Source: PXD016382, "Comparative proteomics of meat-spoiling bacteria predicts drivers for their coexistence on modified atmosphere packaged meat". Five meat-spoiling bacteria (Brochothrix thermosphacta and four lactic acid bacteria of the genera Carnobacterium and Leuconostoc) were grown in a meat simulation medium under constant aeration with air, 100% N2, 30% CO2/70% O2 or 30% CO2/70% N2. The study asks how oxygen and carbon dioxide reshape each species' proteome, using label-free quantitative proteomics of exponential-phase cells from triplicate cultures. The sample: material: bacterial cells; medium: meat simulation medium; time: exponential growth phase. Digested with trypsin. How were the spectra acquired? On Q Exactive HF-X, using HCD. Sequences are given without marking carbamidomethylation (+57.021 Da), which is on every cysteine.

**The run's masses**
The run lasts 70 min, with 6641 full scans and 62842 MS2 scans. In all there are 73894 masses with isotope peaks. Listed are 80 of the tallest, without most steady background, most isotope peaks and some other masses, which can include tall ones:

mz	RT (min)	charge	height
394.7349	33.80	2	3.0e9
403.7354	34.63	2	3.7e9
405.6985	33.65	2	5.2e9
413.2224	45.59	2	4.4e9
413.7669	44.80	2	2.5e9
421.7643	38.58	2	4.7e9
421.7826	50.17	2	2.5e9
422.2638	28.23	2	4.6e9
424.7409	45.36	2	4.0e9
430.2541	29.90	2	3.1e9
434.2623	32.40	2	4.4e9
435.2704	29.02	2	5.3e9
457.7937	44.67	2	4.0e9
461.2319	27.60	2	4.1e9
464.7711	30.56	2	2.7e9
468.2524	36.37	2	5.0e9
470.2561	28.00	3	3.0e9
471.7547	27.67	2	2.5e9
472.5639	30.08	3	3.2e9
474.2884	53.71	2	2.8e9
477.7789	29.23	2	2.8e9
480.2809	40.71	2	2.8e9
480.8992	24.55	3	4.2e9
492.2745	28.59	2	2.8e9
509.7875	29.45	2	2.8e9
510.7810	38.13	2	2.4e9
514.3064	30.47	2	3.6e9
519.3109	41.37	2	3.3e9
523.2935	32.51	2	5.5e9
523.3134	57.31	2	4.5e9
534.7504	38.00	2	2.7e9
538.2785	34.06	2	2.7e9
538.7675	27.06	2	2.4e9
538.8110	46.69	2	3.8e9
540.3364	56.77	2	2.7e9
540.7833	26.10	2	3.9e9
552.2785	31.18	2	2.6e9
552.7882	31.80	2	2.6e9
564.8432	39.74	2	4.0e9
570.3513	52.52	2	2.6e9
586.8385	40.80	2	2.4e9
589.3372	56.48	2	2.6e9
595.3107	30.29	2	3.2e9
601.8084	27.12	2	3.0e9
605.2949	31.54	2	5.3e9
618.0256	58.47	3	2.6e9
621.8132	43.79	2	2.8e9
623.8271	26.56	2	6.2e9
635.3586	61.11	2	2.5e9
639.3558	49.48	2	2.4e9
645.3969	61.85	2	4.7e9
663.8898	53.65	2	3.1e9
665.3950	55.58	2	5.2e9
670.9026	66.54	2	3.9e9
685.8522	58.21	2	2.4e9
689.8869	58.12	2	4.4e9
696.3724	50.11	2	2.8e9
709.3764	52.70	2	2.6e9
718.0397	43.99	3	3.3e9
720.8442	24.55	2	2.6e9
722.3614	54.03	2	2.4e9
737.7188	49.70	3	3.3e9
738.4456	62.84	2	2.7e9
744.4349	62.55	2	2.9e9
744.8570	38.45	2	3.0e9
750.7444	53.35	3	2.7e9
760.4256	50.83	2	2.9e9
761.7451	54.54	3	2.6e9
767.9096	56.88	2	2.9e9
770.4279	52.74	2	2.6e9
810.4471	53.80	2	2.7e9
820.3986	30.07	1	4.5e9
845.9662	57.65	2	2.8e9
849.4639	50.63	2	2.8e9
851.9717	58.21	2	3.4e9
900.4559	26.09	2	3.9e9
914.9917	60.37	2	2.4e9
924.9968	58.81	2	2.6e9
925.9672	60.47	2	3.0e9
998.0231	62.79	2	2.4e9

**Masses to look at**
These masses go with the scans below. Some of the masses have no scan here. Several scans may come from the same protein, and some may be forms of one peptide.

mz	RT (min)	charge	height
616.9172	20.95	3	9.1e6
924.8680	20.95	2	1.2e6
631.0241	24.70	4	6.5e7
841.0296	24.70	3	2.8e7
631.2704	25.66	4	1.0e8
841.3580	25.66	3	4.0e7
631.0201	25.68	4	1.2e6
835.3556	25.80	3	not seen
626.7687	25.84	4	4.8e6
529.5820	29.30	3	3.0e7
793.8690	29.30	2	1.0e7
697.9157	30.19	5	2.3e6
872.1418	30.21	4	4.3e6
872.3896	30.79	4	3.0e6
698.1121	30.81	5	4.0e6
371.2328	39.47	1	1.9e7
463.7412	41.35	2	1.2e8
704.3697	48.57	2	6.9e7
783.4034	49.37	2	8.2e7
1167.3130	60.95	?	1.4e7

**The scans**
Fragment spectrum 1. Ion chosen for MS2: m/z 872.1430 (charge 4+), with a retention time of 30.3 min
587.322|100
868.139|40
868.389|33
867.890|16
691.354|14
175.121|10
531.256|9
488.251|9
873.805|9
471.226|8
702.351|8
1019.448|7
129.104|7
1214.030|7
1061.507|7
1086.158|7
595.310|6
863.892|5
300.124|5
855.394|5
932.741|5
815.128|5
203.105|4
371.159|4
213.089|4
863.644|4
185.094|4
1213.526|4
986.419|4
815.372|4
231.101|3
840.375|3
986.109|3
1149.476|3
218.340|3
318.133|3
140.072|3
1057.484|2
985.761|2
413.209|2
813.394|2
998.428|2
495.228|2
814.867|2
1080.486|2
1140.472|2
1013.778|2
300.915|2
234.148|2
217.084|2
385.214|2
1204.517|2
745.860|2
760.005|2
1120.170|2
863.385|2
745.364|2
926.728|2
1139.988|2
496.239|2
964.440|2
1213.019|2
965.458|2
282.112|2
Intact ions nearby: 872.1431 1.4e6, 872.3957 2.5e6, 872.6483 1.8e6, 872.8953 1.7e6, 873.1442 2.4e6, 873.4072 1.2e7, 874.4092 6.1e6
Candidate: ETSITYNREDTCETCHGNGAKPGTDPVTCSK (90%)
Matched peaks: 129.104 (y(1)-H2O), 203.105 (a(2)), 213.089 (b(2)-H2O), 231.101 (b(2)), 234.148 (y(2)), 300.124 (b(3)-H2O), 318.133 (b(3)), 413.209 (b(4)-H2O), 495.228 (y(4)), 531.256 (y(10)^2+), 595.310 (y(11)^2+), 691.354 (y(6)), 813.394 (y(16)^2+), 867.890 (parent-NH3^4+), 868.139 (parent-NH3^4+ M+1), 868.389 (parent-NH3^4+ M+2), 964.440 (y(9)), 965.458 (b(8)), 1061.507 (y(10)), 1139.988 (b(20)-H2O^2+), 1140.472 (b(20)-NH3^2+), 1204.517 (b(21)-NH3^2+), 1213.019 (b(21)^2+), 1213.526 (b(21)^2+ M+1), 1214.030 (b(21)^2+ M+2)

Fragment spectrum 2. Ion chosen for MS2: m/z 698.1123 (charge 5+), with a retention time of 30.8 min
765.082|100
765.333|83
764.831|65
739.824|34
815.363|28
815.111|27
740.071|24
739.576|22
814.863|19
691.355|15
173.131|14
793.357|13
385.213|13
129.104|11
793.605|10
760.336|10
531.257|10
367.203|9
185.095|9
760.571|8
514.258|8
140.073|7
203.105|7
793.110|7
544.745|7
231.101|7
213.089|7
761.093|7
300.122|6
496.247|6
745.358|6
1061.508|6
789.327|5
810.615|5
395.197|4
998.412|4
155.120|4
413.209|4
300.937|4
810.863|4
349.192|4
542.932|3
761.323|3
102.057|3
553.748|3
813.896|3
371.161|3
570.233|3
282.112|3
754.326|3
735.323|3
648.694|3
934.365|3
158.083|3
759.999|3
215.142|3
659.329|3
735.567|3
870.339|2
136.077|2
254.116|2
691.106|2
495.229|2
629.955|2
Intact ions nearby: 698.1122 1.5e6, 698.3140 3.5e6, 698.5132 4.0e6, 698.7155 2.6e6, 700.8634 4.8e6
Against scan 1, this peptide measures about 0.98 Da heavier. Recurring here: that scan's b(2), y(4), y(6), y(10) and y(10)^2+. Moved by the same mass, divided by the ion's charge: that scan's y(16)^2+ to 813.896.
Candidate: ETSITYNREDTCETCHGN[Deamidated]GAKPGTDPVTCSK (85%)
Matched peaks: 102.057 (a(1)), 129.104 (y(1)-H2O), 136.077 (immonium Y), 203.105 (a(2)), 213.089 (b(2)-H2O), 231.101 (b(2)), 300.122 (b(3)-H2O), 413.209 (b(4)-H2O), 495.229 (y(4)), 514.258 (b(5)-H2O), 531.257 (y(10)^2+), 542.932 (y(16)^3+), 629.955 (y(18)^3+), 659.329 (y(13)^2+), 691.355 (y(6)), 745.358 (y(15)^2+), 759.999 (y(21)^3+), 813.896 (y(16)^2+), 1061.508 (y(10))

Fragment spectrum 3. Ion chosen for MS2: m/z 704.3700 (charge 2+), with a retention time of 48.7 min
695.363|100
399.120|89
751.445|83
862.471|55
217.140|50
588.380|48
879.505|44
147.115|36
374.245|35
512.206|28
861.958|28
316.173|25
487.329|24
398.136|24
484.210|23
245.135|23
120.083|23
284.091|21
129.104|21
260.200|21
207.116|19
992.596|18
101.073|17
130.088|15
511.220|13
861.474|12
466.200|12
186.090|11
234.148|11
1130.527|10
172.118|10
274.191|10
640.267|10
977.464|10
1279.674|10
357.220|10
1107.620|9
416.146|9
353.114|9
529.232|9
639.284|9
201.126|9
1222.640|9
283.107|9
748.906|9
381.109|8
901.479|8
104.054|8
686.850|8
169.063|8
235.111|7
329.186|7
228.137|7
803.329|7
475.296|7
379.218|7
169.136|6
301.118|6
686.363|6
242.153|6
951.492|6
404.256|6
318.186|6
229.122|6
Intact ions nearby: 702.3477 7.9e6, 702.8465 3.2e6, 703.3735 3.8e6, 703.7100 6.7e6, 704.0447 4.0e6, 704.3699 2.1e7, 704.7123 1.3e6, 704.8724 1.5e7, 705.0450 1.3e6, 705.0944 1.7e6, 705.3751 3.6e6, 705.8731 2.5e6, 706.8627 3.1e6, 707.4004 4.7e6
Candidate: QGDDLQYTLNLK (99%)
Matched peaks: 101.073 (a(1)), 129.104 (y(1)-H2O), 130.088 (y(1)-NH3), 147.115 (y(1)), 169.063 (b(2)-NH3), 186.090 (b(2)), 201.126 (int. DL-CO), 228.137 (int. LN), 229.122 (int. DL), 242.153 (int. LQ), 260.200 (y(2)), 283.107 (b(3)-H2O), 284.091 (b(3)-NH3), 301.118 (b(3)), 329.186 (int. TLN), 357.220 (y(3)-NH3), 374.245 (y(3)), 398.136 (b(4)-H2O), 399.120 (b(4)-NH3), 416.146 (b(4)), 487.329 (y(4)), 511.220 (b(5)-H2O), 512.206 (b(5)-NH3), 529.232 (b(5)), 588.380 (y(5)), 639.284 (b(6)-H2O), 640.267 (b(6)-NH3), 695.363 (parent-H2O^2+), 751.445 (y(6)), 803.329 (b(7)-NH3), 862.471 (y(7)-NH3), 879.505 (y(7)), 992.596 (y(8)), 1107.620 (y(9)), 1130.527 (b(10)-H2O), 1222.640 (y(10)), 1279.674 (y(11))

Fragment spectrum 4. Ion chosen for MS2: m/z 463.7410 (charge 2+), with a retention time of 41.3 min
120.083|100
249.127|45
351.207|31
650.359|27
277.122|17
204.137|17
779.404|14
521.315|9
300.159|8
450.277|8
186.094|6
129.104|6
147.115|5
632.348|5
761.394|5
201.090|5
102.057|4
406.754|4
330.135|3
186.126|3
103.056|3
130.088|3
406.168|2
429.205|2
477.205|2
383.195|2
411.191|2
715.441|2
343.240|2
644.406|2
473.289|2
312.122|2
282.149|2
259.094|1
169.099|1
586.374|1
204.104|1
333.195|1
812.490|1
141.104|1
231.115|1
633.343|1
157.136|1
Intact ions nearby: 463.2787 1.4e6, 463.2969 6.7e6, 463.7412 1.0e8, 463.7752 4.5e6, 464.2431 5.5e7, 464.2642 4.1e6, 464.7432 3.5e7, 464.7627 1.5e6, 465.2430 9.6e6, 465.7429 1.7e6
Candidate: FEEAVFGK (99%)
Matched peaks: 102.057 (immonium E), 120.083 (immonium F), 129.104 (y(1)-H2O), 130.088 (y(1)-NH3), 147.115 (y(1)), 186.126 (y(2)-H2O), 201.090 (int. EA), 204.137 (y(2)), 249.127 (a(2)), 259.094 (int. EE), 277.122 (b(2)), 282.149 (int. EAV-H2O), 300.159 (int. EAV), 312.122 (int. EEA-H2O), 330.135 (int. EEA), 333.195 (y(3)-H2O), 351.207 (y(3)), 406.168 (b(3)), 429.205 (int. EEAV), 450.277 (y(4)), 477.205 (b(4)), 521.315 (y(5)), 632.348 (y(6)-H2O), 650.359 (y(6)), 761.394 (y(7)-H2O), 779.404 (y(7))

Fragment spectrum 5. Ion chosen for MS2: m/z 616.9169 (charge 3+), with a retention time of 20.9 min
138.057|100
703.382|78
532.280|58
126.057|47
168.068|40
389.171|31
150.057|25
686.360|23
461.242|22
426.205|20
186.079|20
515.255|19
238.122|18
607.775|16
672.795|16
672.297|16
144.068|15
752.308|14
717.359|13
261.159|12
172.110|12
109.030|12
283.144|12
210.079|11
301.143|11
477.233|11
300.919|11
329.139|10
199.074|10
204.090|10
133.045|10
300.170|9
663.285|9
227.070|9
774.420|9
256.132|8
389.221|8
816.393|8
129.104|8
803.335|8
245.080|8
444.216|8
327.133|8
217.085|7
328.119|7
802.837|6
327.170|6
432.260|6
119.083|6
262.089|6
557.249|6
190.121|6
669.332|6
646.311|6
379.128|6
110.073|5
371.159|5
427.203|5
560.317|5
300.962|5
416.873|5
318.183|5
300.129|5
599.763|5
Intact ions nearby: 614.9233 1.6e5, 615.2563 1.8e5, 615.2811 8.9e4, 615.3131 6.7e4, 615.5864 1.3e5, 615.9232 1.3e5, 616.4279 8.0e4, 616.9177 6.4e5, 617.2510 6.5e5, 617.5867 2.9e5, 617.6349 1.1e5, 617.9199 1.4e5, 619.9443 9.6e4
Candidate: EDTCETCHGNGAKPGTD (99%)
Matched peaks: 110.073 (immonium H), 133.045 (immonium C(cam)), 217.085 (a(2)), 227.070 (b(2)-H2O), 245.080 (b(2)), 328.119 (b(3)-H2O), 371.159 (y(4)-H2O), 389.171 (y(4)), 477.233 (y(10)^2+), 557.249 (y(11)^2+), 607.775 (y(12)^2+), 663.285 (y(13)-H2O^2+), 672.297 (y(13)^2+), 672.795 (y(13)^2+ M+1), 752.308 (y(14)^2+), 802.837 (y(15)^2+), 803.335 (y(15)^2+ M+1), 816.393 (y(9))

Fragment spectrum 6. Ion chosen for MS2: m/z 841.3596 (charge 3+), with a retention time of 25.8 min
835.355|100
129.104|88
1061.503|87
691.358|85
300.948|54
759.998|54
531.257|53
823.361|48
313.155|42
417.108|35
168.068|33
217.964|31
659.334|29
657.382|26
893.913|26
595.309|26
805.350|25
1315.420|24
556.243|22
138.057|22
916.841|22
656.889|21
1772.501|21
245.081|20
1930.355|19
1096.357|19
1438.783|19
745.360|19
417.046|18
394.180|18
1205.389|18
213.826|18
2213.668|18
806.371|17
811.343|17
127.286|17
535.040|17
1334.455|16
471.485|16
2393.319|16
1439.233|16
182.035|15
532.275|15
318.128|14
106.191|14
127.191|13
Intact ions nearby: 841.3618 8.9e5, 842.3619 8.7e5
Against scan 2, the neutral mass is about 964.47 Da lighter. The peaks in common include scan 2's y(6), y(10), y(10)^2+, y(13)^2+, y(15)^2+ and y(21)^3+.
Candidate: EDTCETCHGN[Deamidated]GAKPGTDPVTCSK (90%)
Matched peaks: 129.104 (y(1)-H2O), 245.081 (b(2)), 318.128 (a(3)), 394.180 (y(3)), 531.257 (y(10)^2+), 595.309 (y(11)^2+), 659.334 (y(13)^2+), 691.358 (y(6)), 745.360 (y(15)^2+), 759.998 (y(21)^3+), 806.371 (y(7)), 835.355 (parent-H2O^3+), 893.913 (y(17)^2+), 1061.503 (y(10)), 1205.389 (b(10)), 1315.420 (b(12)-H2O)

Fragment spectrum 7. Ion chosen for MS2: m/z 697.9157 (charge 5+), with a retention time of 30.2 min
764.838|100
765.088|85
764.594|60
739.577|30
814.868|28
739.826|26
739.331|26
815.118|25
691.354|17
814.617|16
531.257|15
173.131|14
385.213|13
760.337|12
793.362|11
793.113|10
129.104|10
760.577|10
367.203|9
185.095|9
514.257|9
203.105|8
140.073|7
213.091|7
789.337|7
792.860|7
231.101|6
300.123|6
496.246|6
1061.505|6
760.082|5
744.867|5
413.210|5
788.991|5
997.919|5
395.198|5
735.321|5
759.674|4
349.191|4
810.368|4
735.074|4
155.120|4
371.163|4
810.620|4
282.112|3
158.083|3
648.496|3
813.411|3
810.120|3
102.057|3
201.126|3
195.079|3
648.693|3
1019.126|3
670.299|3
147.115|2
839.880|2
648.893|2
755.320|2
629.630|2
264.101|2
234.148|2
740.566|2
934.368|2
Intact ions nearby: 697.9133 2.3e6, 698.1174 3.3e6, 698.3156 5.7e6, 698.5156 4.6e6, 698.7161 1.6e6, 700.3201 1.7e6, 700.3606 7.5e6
The same neutral mass as scan 1, in a different charge state and at about the same time. Shared peaks include that scan's b(2), y(2), y(6), y(10) and y(10)^2+.
Candidate: ETSITYNREDTCETCHGNGAKPGTDPVTCSK (90%)
Matched peaks: 102.057 (a(1)), 129.104 (y(1)-H2O), 147.115 (y(1)), 203.105 (a(2)), 213.091 (b(2)-H2O), 231.101 (b(2)), 234.148 (y(2)), 300.123 (b(3)-H2O), 413.210 (b(4)-H2O), 514.257 (b(5)-H2O), 531.257 (y(10)^2+), 629.630 (y(18)^3+), 691.354 (y(6)), 744.867 (y(15)^2+), 759.674 (y(21)^3+), 1019.126 (y(27)^3+), 1061.505 (y(10))

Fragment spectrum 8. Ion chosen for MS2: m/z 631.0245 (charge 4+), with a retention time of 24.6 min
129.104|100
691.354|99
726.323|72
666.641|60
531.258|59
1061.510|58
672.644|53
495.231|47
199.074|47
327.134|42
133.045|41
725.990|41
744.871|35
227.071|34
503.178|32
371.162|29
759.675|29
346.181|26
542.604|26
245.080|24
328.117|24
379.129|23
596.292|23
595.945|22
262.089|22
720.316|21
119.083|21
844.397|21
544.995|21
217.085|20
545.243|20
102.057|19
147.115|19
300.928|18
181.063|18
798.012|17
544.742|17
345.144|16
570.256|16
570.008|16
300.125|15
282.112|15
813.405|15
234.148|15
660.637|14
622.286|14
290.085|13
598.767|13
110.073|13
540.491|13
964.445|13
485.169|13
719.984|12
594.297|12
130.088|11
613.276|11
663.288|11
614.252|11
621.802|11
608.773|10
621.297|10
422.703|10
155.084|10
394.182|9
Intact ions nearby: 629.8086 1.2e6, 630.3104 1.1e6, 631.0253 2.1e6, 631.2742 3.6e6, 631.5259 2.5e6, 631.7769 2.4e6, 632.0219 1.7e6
Relative to scan 6, the neutral mass is about 0.99 Da lighter. Shared peaks include that scan's b(2), y(3), y(6), y(10) and y(10)^2+. Moved by the same mass, divided by the ion's charge: that scan's y(15)^2+ to 744.871, y(21)^3+ to 759.675.
Candidate: EDTCETCHGNGAKPGTDPVTCSK (99%)
Matched peaks: 102.057 (a(1)), 110.073 (immonium H), 129.104 (y(1)-H2O), 130.088 (y(1)-NH3), 133.045 (immonium C(cam)), 147.115 (y(1)), 155.084 (int. PG), 217.085 (a(2)), 227.071 (b(2)-H2O), 234.148 (y(2)), 245.080 (b(2)), 262.089 (int. TC), 290.085 (int. CE), 328.117 (b(3)-H2O), 346.181 (y(6)^2+), 371.162 (int. PGTD), 394.182 (y(3)), 495.231 (y(4)), 531.258 (y(10)^2+), 542.604 (y(16)^3+), 544.742 (y(20)^4+), 544.995 (y(20)^4+ M+1), 545.243 (int. PVTCS), 570.008 (y(21)^4+), 570.256 (y(21)^4+ M+1), 594.297 (y(5)), 595.945 (y(17)^3+), 598.767 (y(22)^4+), 672.644 (y(19)^3+), 691.354 (y(6)), 725.990 (y(20)^3+), 726.323 (y(20)^3+ M+1), 744.871 (y(15)^2+), 759.675 (y(21)^3+), 798.012 (y(22)^3+), 813.405 (y(16)^2+), 964.445 (y(9)), 1061.510 (y(10))

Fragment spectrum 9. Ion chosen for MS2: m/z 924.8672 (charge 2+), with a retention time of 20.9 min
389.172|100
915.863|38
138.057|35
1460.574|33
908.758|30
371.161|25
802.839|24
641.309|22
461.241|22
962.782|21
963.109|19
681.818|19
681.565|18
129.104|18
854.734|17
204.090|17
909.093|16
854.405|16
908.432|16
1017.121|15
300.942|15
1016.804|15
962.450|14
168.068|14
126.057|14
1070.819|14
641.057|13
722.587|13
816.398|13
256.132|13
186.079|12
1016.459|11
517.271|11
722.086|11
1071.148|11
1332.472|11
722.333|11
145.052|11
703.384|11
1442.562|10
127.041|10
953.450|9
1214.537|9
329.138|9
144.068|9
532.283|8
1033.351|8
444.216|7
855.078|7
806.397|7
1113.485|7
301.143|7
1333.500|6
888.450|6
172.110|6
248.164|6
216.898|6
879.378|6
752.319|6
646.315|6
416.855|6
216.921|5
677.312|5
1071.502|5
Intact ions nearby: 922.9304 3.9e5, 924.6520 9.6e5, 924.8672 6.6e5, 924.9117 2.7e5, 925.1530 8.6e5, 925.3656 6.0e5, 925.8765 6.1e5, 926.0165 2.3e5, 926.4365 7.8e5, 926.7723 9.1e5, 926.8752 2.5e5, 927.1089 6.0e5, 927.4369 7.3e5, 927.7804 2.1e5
The same neutral mass as scan 5, at another charge and at about the same time. Shared peaks include scan 5's y(4), y(9), y(14)^2+ and y(15)^2+.
Candidate: EDTCETCHGNGAKPGTD (90%)
Matched peaks: 256.132 (int. PGT), 371.161 (y(4)-H2O), 389.172 (y(4)), 517.271 (y(5)), 752.319 (y(14)^2+), 802.839 (y(15)^2+), 816.398 (y(9)), 915.863 (parent-H2O^2+), 953.450 (y(10)), 1033.351 (b(8)), 1113.485 (y(11)), 1214.537 (y(12)), 1332.472 (b(12)), 1442.562 (b(13)-H2O), 1460.574 (b(13))

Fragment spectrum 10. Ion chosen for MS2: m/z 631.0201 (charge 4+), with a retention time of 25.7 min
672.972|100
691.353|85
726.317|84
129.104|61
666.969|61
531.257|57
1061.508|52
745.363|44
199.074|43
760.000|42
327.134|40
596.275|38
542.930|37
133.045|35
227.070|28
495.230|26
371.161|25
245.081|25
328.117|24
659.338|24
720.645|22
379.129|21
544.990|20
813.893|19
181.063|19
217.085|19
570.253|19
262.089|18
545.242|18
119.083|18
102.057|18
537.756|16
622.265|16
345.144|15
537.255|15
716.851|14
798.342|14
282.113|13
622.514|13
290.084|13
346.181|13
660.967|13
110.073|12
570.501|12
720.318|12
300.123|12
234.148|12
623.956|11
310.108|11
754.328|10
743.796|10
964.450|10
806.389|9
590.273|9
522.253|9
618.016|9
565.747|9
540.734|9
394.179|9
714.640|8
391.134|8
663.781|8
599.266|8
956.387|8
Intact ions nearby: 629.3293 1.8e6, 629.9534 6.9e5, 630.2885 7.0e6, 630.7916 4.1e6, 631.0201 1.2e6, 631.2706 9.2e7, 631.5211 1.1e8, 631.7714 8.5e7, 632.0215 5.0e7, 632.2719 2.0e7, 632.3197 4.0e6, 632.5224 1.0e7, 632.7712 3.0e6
Same precursor as scan 8. Shared peaks include that scan's y(2), y(3), y(4), y(6), y(6)^2+, y(9), y(10) and y(10)^2+.
Candidate: EDTCETCHGNGAKPGTDPVTCSK (90%)
Matched peaks: 102.057 (a(1)), 110.073 (immonium H), 129.104 (y(1)-H2O), 133.045 (immonium C(cam)), 217.085 (a(2)), 227.070 (b(2)-H2O), 234.148 (y(2)), 245.081 (b(2)), 328.117 (b(3)-H2O), 346.181 (y(6)^2+), 371.161 (int. PGTD), 391.134 (int. TCE), 394.179 (y(3)), 495.230 (y(4)), 522.253 (y(10)-H2O^2+), 531.257 (y(10)^2+), 545.242 (int. PVTCS), 659.338 (y(13)^2+), 691.353 (y(6)), 806.389 (y(7)), 964.450 (y(9)), 1061.508 (y(10))

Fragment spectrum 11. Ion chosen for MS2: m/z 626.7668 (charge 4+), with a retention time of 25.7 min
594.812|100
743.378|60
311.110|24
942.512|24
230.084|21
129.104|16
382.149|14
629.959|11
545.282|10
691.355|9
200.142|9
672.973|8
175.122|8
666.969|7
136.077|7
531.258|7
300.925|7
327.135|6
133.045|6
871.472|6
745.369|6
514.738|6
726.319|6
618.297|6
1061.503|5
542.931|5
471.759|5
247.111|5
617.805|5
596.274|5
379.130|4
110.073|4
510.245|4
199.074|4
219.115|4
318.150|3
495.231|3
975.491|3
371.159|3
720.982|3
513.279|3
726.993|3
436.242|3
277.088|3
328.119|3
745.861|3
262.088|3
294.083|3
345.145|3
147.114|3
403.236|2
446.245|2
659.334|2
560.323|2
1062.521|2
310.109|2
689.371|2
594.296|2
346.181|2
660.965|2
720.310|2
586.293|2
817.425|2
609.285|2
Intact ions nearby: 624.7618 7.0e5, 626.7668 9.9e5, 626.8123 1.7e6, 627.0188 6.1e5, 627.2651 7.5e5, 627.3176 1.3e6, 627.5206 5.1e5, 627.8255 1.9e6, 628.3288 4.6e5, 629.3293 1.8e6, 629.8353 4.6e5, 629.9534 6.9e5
Candidate: EDTCETCHGN[Ammonia-loss]GAKPGTDPVTCSK (35%)
Matched peaks: 110.073 (immonium H), 129.104 (y(1)-H2O), 133.045 (immonium C(cam)), 147.114 (y(1)), 328.119 (b(3)-H2O), 346.181 (y(6)^2+), 495.231 (y(4)), 531.258 (y(10)^2+), 586.293 (y(11)-H2O^2+), 594.296 (y(5)), 659.334 (y(13)^2+), 666.969 (y(19)^3+), 691.355 (y(6)), 720.310 (y(20)^3+), 1061.503 (y(10))

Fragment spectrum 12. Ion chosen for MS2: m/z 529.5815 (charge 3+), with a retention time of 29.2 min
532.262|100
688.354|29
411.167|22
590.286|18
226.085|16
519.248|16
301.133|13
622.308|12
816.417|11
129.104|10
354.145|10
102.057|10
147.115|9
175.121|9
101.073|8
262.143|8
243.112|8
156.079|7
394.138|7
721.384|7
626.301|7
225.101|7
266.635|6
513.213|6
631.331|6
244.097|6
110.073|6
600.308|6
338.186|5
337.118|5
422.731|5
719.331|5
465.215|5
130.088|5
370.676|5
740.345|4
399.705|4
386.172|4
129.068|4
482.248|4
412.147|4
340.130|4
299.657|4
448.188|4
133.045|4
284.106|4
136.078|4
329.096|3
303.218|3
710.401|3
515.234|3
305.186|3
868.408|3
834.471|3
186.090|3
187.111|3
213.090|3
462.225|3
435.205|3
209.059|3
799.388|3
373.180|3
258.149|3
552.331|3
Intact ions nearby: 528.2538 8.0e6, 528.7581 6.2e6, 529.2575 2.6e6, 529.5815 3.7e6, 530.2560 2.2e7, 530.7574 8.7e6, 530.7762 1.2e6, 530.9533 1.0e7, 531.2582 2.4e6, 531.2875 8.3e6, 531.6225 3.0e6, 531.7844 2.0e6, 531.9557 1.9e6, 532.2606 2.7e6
Candidate: YHPDINQEAGAEDK (99%)
Matched peaks: 101.073 (immonium Q), 102.057 (immonium E), 110.073 (immonium H), 129.104 (y(1)-H2O), 130.088 (y(1)-NH3), 136.078 (immonium Y), 147.115 (y(1)), 262.143 (y(2)), 301.133 (b(2)), 370.676 (b(6)^2+), 373.180 (y(3)-H2O), 386.172 (int. QEAG), 462.225 (y(4)), 513.213 (b(4)), 519.248 (y(5)), 590.286 (y(6)), 626.301 (b(5)), 719.331 (y(7)), 740.345 (b(6)), 868.408 (b(7))
Another precursor seems to contribute: ENQGVPMER, 2+, precursor 530.25. Ions: 175.121 (y(1)), 244.097 (b(2)), 435.205 (y(3)), 532.262 (y(4)), 631.331 (y(5)), 688.354 (y(6)), 816.417 (y(7))

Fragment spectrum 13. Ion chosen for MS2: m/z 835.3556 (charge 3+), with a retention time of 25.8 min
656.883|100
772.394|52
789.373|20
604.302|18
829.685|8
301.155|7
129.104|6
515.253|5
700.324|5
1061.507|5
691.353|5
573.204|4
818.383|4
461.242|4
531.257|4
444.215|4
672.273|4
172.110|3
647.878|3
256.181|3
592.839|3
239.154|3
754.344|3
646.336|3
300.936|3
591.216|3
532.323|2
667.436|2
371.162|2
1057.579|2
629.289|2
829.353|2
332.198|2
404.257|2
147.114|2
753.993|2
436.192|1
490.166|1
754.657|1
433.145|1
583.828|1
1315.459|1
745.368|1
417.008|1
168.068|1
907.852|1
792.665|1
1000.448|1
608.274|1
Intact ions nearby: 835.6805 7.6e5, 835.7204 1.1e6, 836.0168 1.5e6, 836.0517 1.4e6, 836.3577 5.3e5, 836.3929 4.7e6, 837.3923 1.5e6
Candidate: EDTCETCHGN[Ammonia-loss]GAKPGTDPVTCSK (30%)
Matched peaks: 147.114 (y(1)), 531.257 (y(10)^2+), 691.353 (y(6)), 829.353 (parent-H2O^3+), 1061.507 (y(10))

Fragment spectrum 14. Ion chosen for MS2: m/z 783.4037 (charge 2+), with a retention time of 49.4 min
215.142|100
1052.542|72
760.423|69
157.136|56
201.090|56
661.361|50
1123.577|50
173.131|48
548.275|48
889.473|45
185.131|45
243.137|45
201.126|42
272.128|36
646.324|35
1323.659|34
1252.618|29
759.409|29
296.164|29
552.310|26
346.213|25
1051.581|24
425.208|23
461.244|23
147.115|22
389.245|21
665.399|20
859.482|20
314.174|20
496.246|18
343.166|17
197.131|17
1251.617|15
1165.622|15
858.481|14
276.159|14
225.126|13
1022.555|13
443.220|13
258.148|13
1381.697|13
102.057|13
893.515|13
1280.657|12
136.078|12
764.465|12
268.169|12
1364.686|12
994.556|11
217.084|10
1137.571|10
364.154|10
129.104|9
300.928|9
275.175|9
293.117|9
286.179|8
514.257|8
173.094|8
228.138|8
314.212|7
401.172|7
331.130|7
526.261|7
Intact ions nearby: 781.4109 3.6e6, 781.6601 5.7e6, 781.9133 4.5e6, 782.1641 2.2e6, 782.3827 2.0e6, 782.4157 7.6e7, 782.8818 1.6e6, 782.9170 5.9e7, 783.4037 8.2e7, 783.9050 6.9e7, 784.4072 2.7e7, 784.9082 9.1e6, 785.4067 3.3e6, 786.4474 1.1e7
Candidate: EIAEAYEVLSDAQK (90%)
Matched peaks: 102.057 (a(1)), 129.104 (y(1)-H2O), 136.078 (immonium Y), 147.115 (y(1)), 173.094 (int. AE-CO), 173.131 (int. LS-CO), 201.090 (int. AE), 201.126 (int. LS), 215.142 (a(2)), 225.126 (b(2)-H2O), 243.137 (b(2)), 258.148 (y(2)-NH3), 272.128 (int. AEA), 275.175 (y(2)), 286.179 (a(3)), 293.117 (int. YE), 296.164 (b(3)-H2O), 314.174 (b(3)), 346.213 (y(3)), 364.154 (int. EAY), 425.208 (b(4)-H2O), 443.220 (b(4)), 461.244 (y(4)), 496.246 (b(5)-H2O), 514.257 (b(5)), 548.275 (y(5)), 661.361 (y(6)), 760.423 (y(7)), 889.473 (y(8)), 1052.542 (y(9)), 1123.577 (y(10)), 1252.618 (y(11)), 1323.659 (y(12))
Another precursor seems to contribute: ALTDNGTEVLYLEK, 2+, precursor 783.41. Ions: 185.131 (b(2)), 276.159 (y(2)), 389.245 (y(3)), 552.310 (y(4)), 665.399 (y(5)), 764.465 (y(6)), 893.515 (y(7)), 994.556 (y(8)), 1051.581 (y(9)), 1165.622 (y(10)), 1280.657 (y(11)), 1381.697 (y(12))

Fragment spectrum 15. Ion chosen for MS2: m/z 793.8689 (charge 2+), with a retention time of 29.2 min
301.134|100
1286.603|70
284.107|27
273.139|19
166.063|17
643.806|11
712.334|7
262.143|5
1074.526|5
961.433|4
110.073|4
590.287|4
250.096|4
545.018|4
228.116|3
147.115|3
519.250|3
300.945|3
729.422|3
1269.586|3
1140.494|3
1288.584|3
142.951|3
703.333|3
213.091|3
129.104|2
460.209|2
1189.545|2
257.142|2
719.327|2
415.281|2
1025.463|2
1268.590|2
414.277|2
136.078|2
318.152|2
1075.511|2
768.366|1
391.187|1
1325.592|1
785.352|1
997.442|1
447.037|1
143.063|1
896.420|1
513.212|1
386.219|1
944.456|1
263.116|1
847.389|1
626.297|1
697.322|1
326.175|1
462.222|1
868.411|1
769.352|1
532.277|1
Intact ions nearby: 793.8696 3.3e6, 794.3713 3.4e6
Same neutral mass as scan 12, at another charge and at about the same time. Shared peaks include that scan's b(5), b(7), y(1), y(2), y(4), y(5), y(6) and y(7).
Candidate: YHPDINQEAGAEDK (99%)
Matched peaks: 110.073 (immonium H), 129.104 (y(1)-H2O), 136.078 (immonium Y), 147.115 (y(1)), 213.091 (int. PD), 262.143 (y(2)), 273.139 (a(2)), 301.134 (b(2)), 326.175 (int. PDI), 391.187 (y(3)), 462.222 (y(4)), 513.212 (b(4)), 519.250 (y(5)), 590.287 (y(6)), 626.297 (b(5)), 643.806 (y(12)^2+), 697.322 (int. PDINQE), 703.333 (y(13)-H2O^2+), 712.334 (y(13)^2+), 719.327 (y(7)), 785.352 (parent-NH3^2+), 847.389 (y(8)), 868.411 (b(7)), 961.433 (y(9)), 997.442 (b(8)), 1074.526 (y(10)), 1189.545 (y(11)), 1268.590 (y(12)-H2O), 1269.586 (y(12)-NH3), 1286.603 (y(12)), 1325.592 (b(12))

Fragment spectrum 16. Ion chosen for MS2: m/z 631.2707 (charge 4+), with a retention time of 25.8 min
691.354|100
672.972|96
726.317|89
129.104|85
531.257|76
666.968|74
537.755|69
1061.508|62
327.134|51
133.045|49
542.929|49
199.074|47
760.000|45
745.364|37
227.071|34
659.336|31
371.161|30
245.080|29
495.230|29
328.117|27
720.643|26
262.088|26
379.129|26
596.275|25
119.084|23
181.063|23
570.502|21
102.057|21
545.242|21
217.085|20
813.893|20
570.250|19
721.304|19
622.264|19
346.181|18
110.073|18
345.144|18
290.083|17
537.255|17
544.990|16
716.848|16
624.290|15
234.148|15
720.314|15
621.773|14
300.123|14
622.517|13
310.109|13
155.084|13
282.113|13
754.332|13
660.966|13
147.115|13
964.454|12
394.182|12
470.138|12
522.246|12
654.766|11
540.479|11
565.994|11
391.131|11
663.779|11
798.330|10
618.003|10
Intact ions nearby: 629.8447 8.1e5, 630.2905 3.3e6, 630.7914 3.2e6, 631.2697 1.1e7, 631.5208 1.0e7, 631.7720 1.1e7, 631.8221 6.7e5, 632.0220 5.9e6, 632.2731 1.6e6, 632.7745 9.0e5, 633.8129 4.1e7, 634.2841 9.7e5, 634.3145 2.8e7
Same neutral mass as scan 6, in a different charge state and at about the same time. Recurring here: scan 6's b(2), y(3), y(6), y(10), y(10)^2+, y(13)^2+, y(15)^2+ and y(21)^3+.
Candidate: EDTCETCHGN[Deamidated]GAKPGTDPVTCSK (98%)
Matched peaks: 102.057 (a(1)), 110.073 (immonium H), 129.104 (y(1)-H2O), 133.045 (immonium C(cam)), 147.115 (y(1)), 155.084 (int. PG), 217.085 (a(2)), 227.071 (b(2)-H2O), 234.148 (y(2)), 245.080 (b(2)), 262.088 (int. TC), 290.083 (int. CE), 328.117 (b(3)-H2O), 346.181 (y(6)^2+), 371.161 (int. PGTD), 391.131 (int. TCE), 394.182 (y(3)), 495.230 (y(4)), 531.257 (y(10)^2+), 542.929 (y(16)^3+), 544.990 (y(20)^4+), 545.242 (y(20)^4+ M+1), 570.250 (y(21)^4+), 570.502 (y(21)^4+ M+1), 596.275 (y(17)^3+), 659.336 (y(13)^2+), 672.972 (y(19)^3+), 691.354 (y(6)), 716.848 (y(14)^2+), 726.317 (y(20)^3+), 745.364 (y(15)^2+), 760.000 (y(21)^3+), 813.893 (y(16)^2+), 964.454 (y(9)), 1061.508 (y(10))

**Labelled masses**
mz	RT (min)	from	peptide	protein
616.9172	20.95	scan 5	EDTCETCHGNGAKPGTD	dnaJ
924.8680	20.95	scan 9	EDTCETCHGNGAKPGTD	dnaJ
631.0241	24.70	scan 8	EDTCETCHGNGAKPGTDPVTCSK	dnaJ
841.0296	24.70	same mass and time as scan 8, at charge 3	EDTCETCHGNGAKPGTDPVTCSK	dnaJ
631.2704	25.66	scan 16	EDTCETCHGN[Deamidated]GAKPGTDPVTCSK	dnaJ
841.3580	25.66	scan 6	EDTCETCHGN[Deamidated]GAKPGTDPVTCSK	dnaJ
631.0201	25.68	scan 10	EDTCETCHGNGAKPGTDPVTCSK	dnaJ
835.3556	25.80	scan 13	EDTCETCHGN[Ammonia-loss]GAKPGTDPVTCSK (only a guess)	dnaJ, if the peptide is right
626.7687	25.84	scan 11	EDTCETCHGN[Ammonia-loss]GAKPGTDPVTCSK (only a guess)	dnaJ, if the peptide is right
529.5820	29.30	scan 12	YHPDINQEAGAEDK	dnaJ
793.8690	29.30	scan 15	YHPDINQEAGAEDK	dnaJ
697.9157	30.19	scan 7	ETSITYNREDTCETCHGNGAKPGTDPVTCSK	dnaJ
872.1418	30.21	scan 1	ETSITYNREDTCETCHGNGAKPGTDPVTCSK	dnaJ
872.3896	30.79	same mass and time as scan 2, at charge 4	ETSITYNREDTCETCHGN[Deamidated]GAKPGTDPVTCSK	dnaJ
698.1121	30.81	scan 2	ETSITYNREDTCETCHGN[Deamidated]GAKPGTDPVTCSK	dnaJ
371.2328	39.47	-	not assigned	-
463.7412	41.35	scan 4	FEEAVFGK	dnaJ
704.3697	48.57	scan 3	QGDDLQYTLNLK	dnaJ
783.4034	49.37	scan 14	EIAEAYEVLSDAQK	dnaJ
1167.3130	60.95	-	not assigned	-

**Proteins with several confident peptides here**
- Scans 1, 2, 3, 4, 5, 6, 7, 8, 9, 10, 12, 14, 15 and 16: 7 peptides of Chaperone protein DnaJ (dnaJ, A0AAW9K179). These scans cover residues 32-45, 48-61 and 123-173 of its 390 residues. Scans 11 and 13 may belong here too.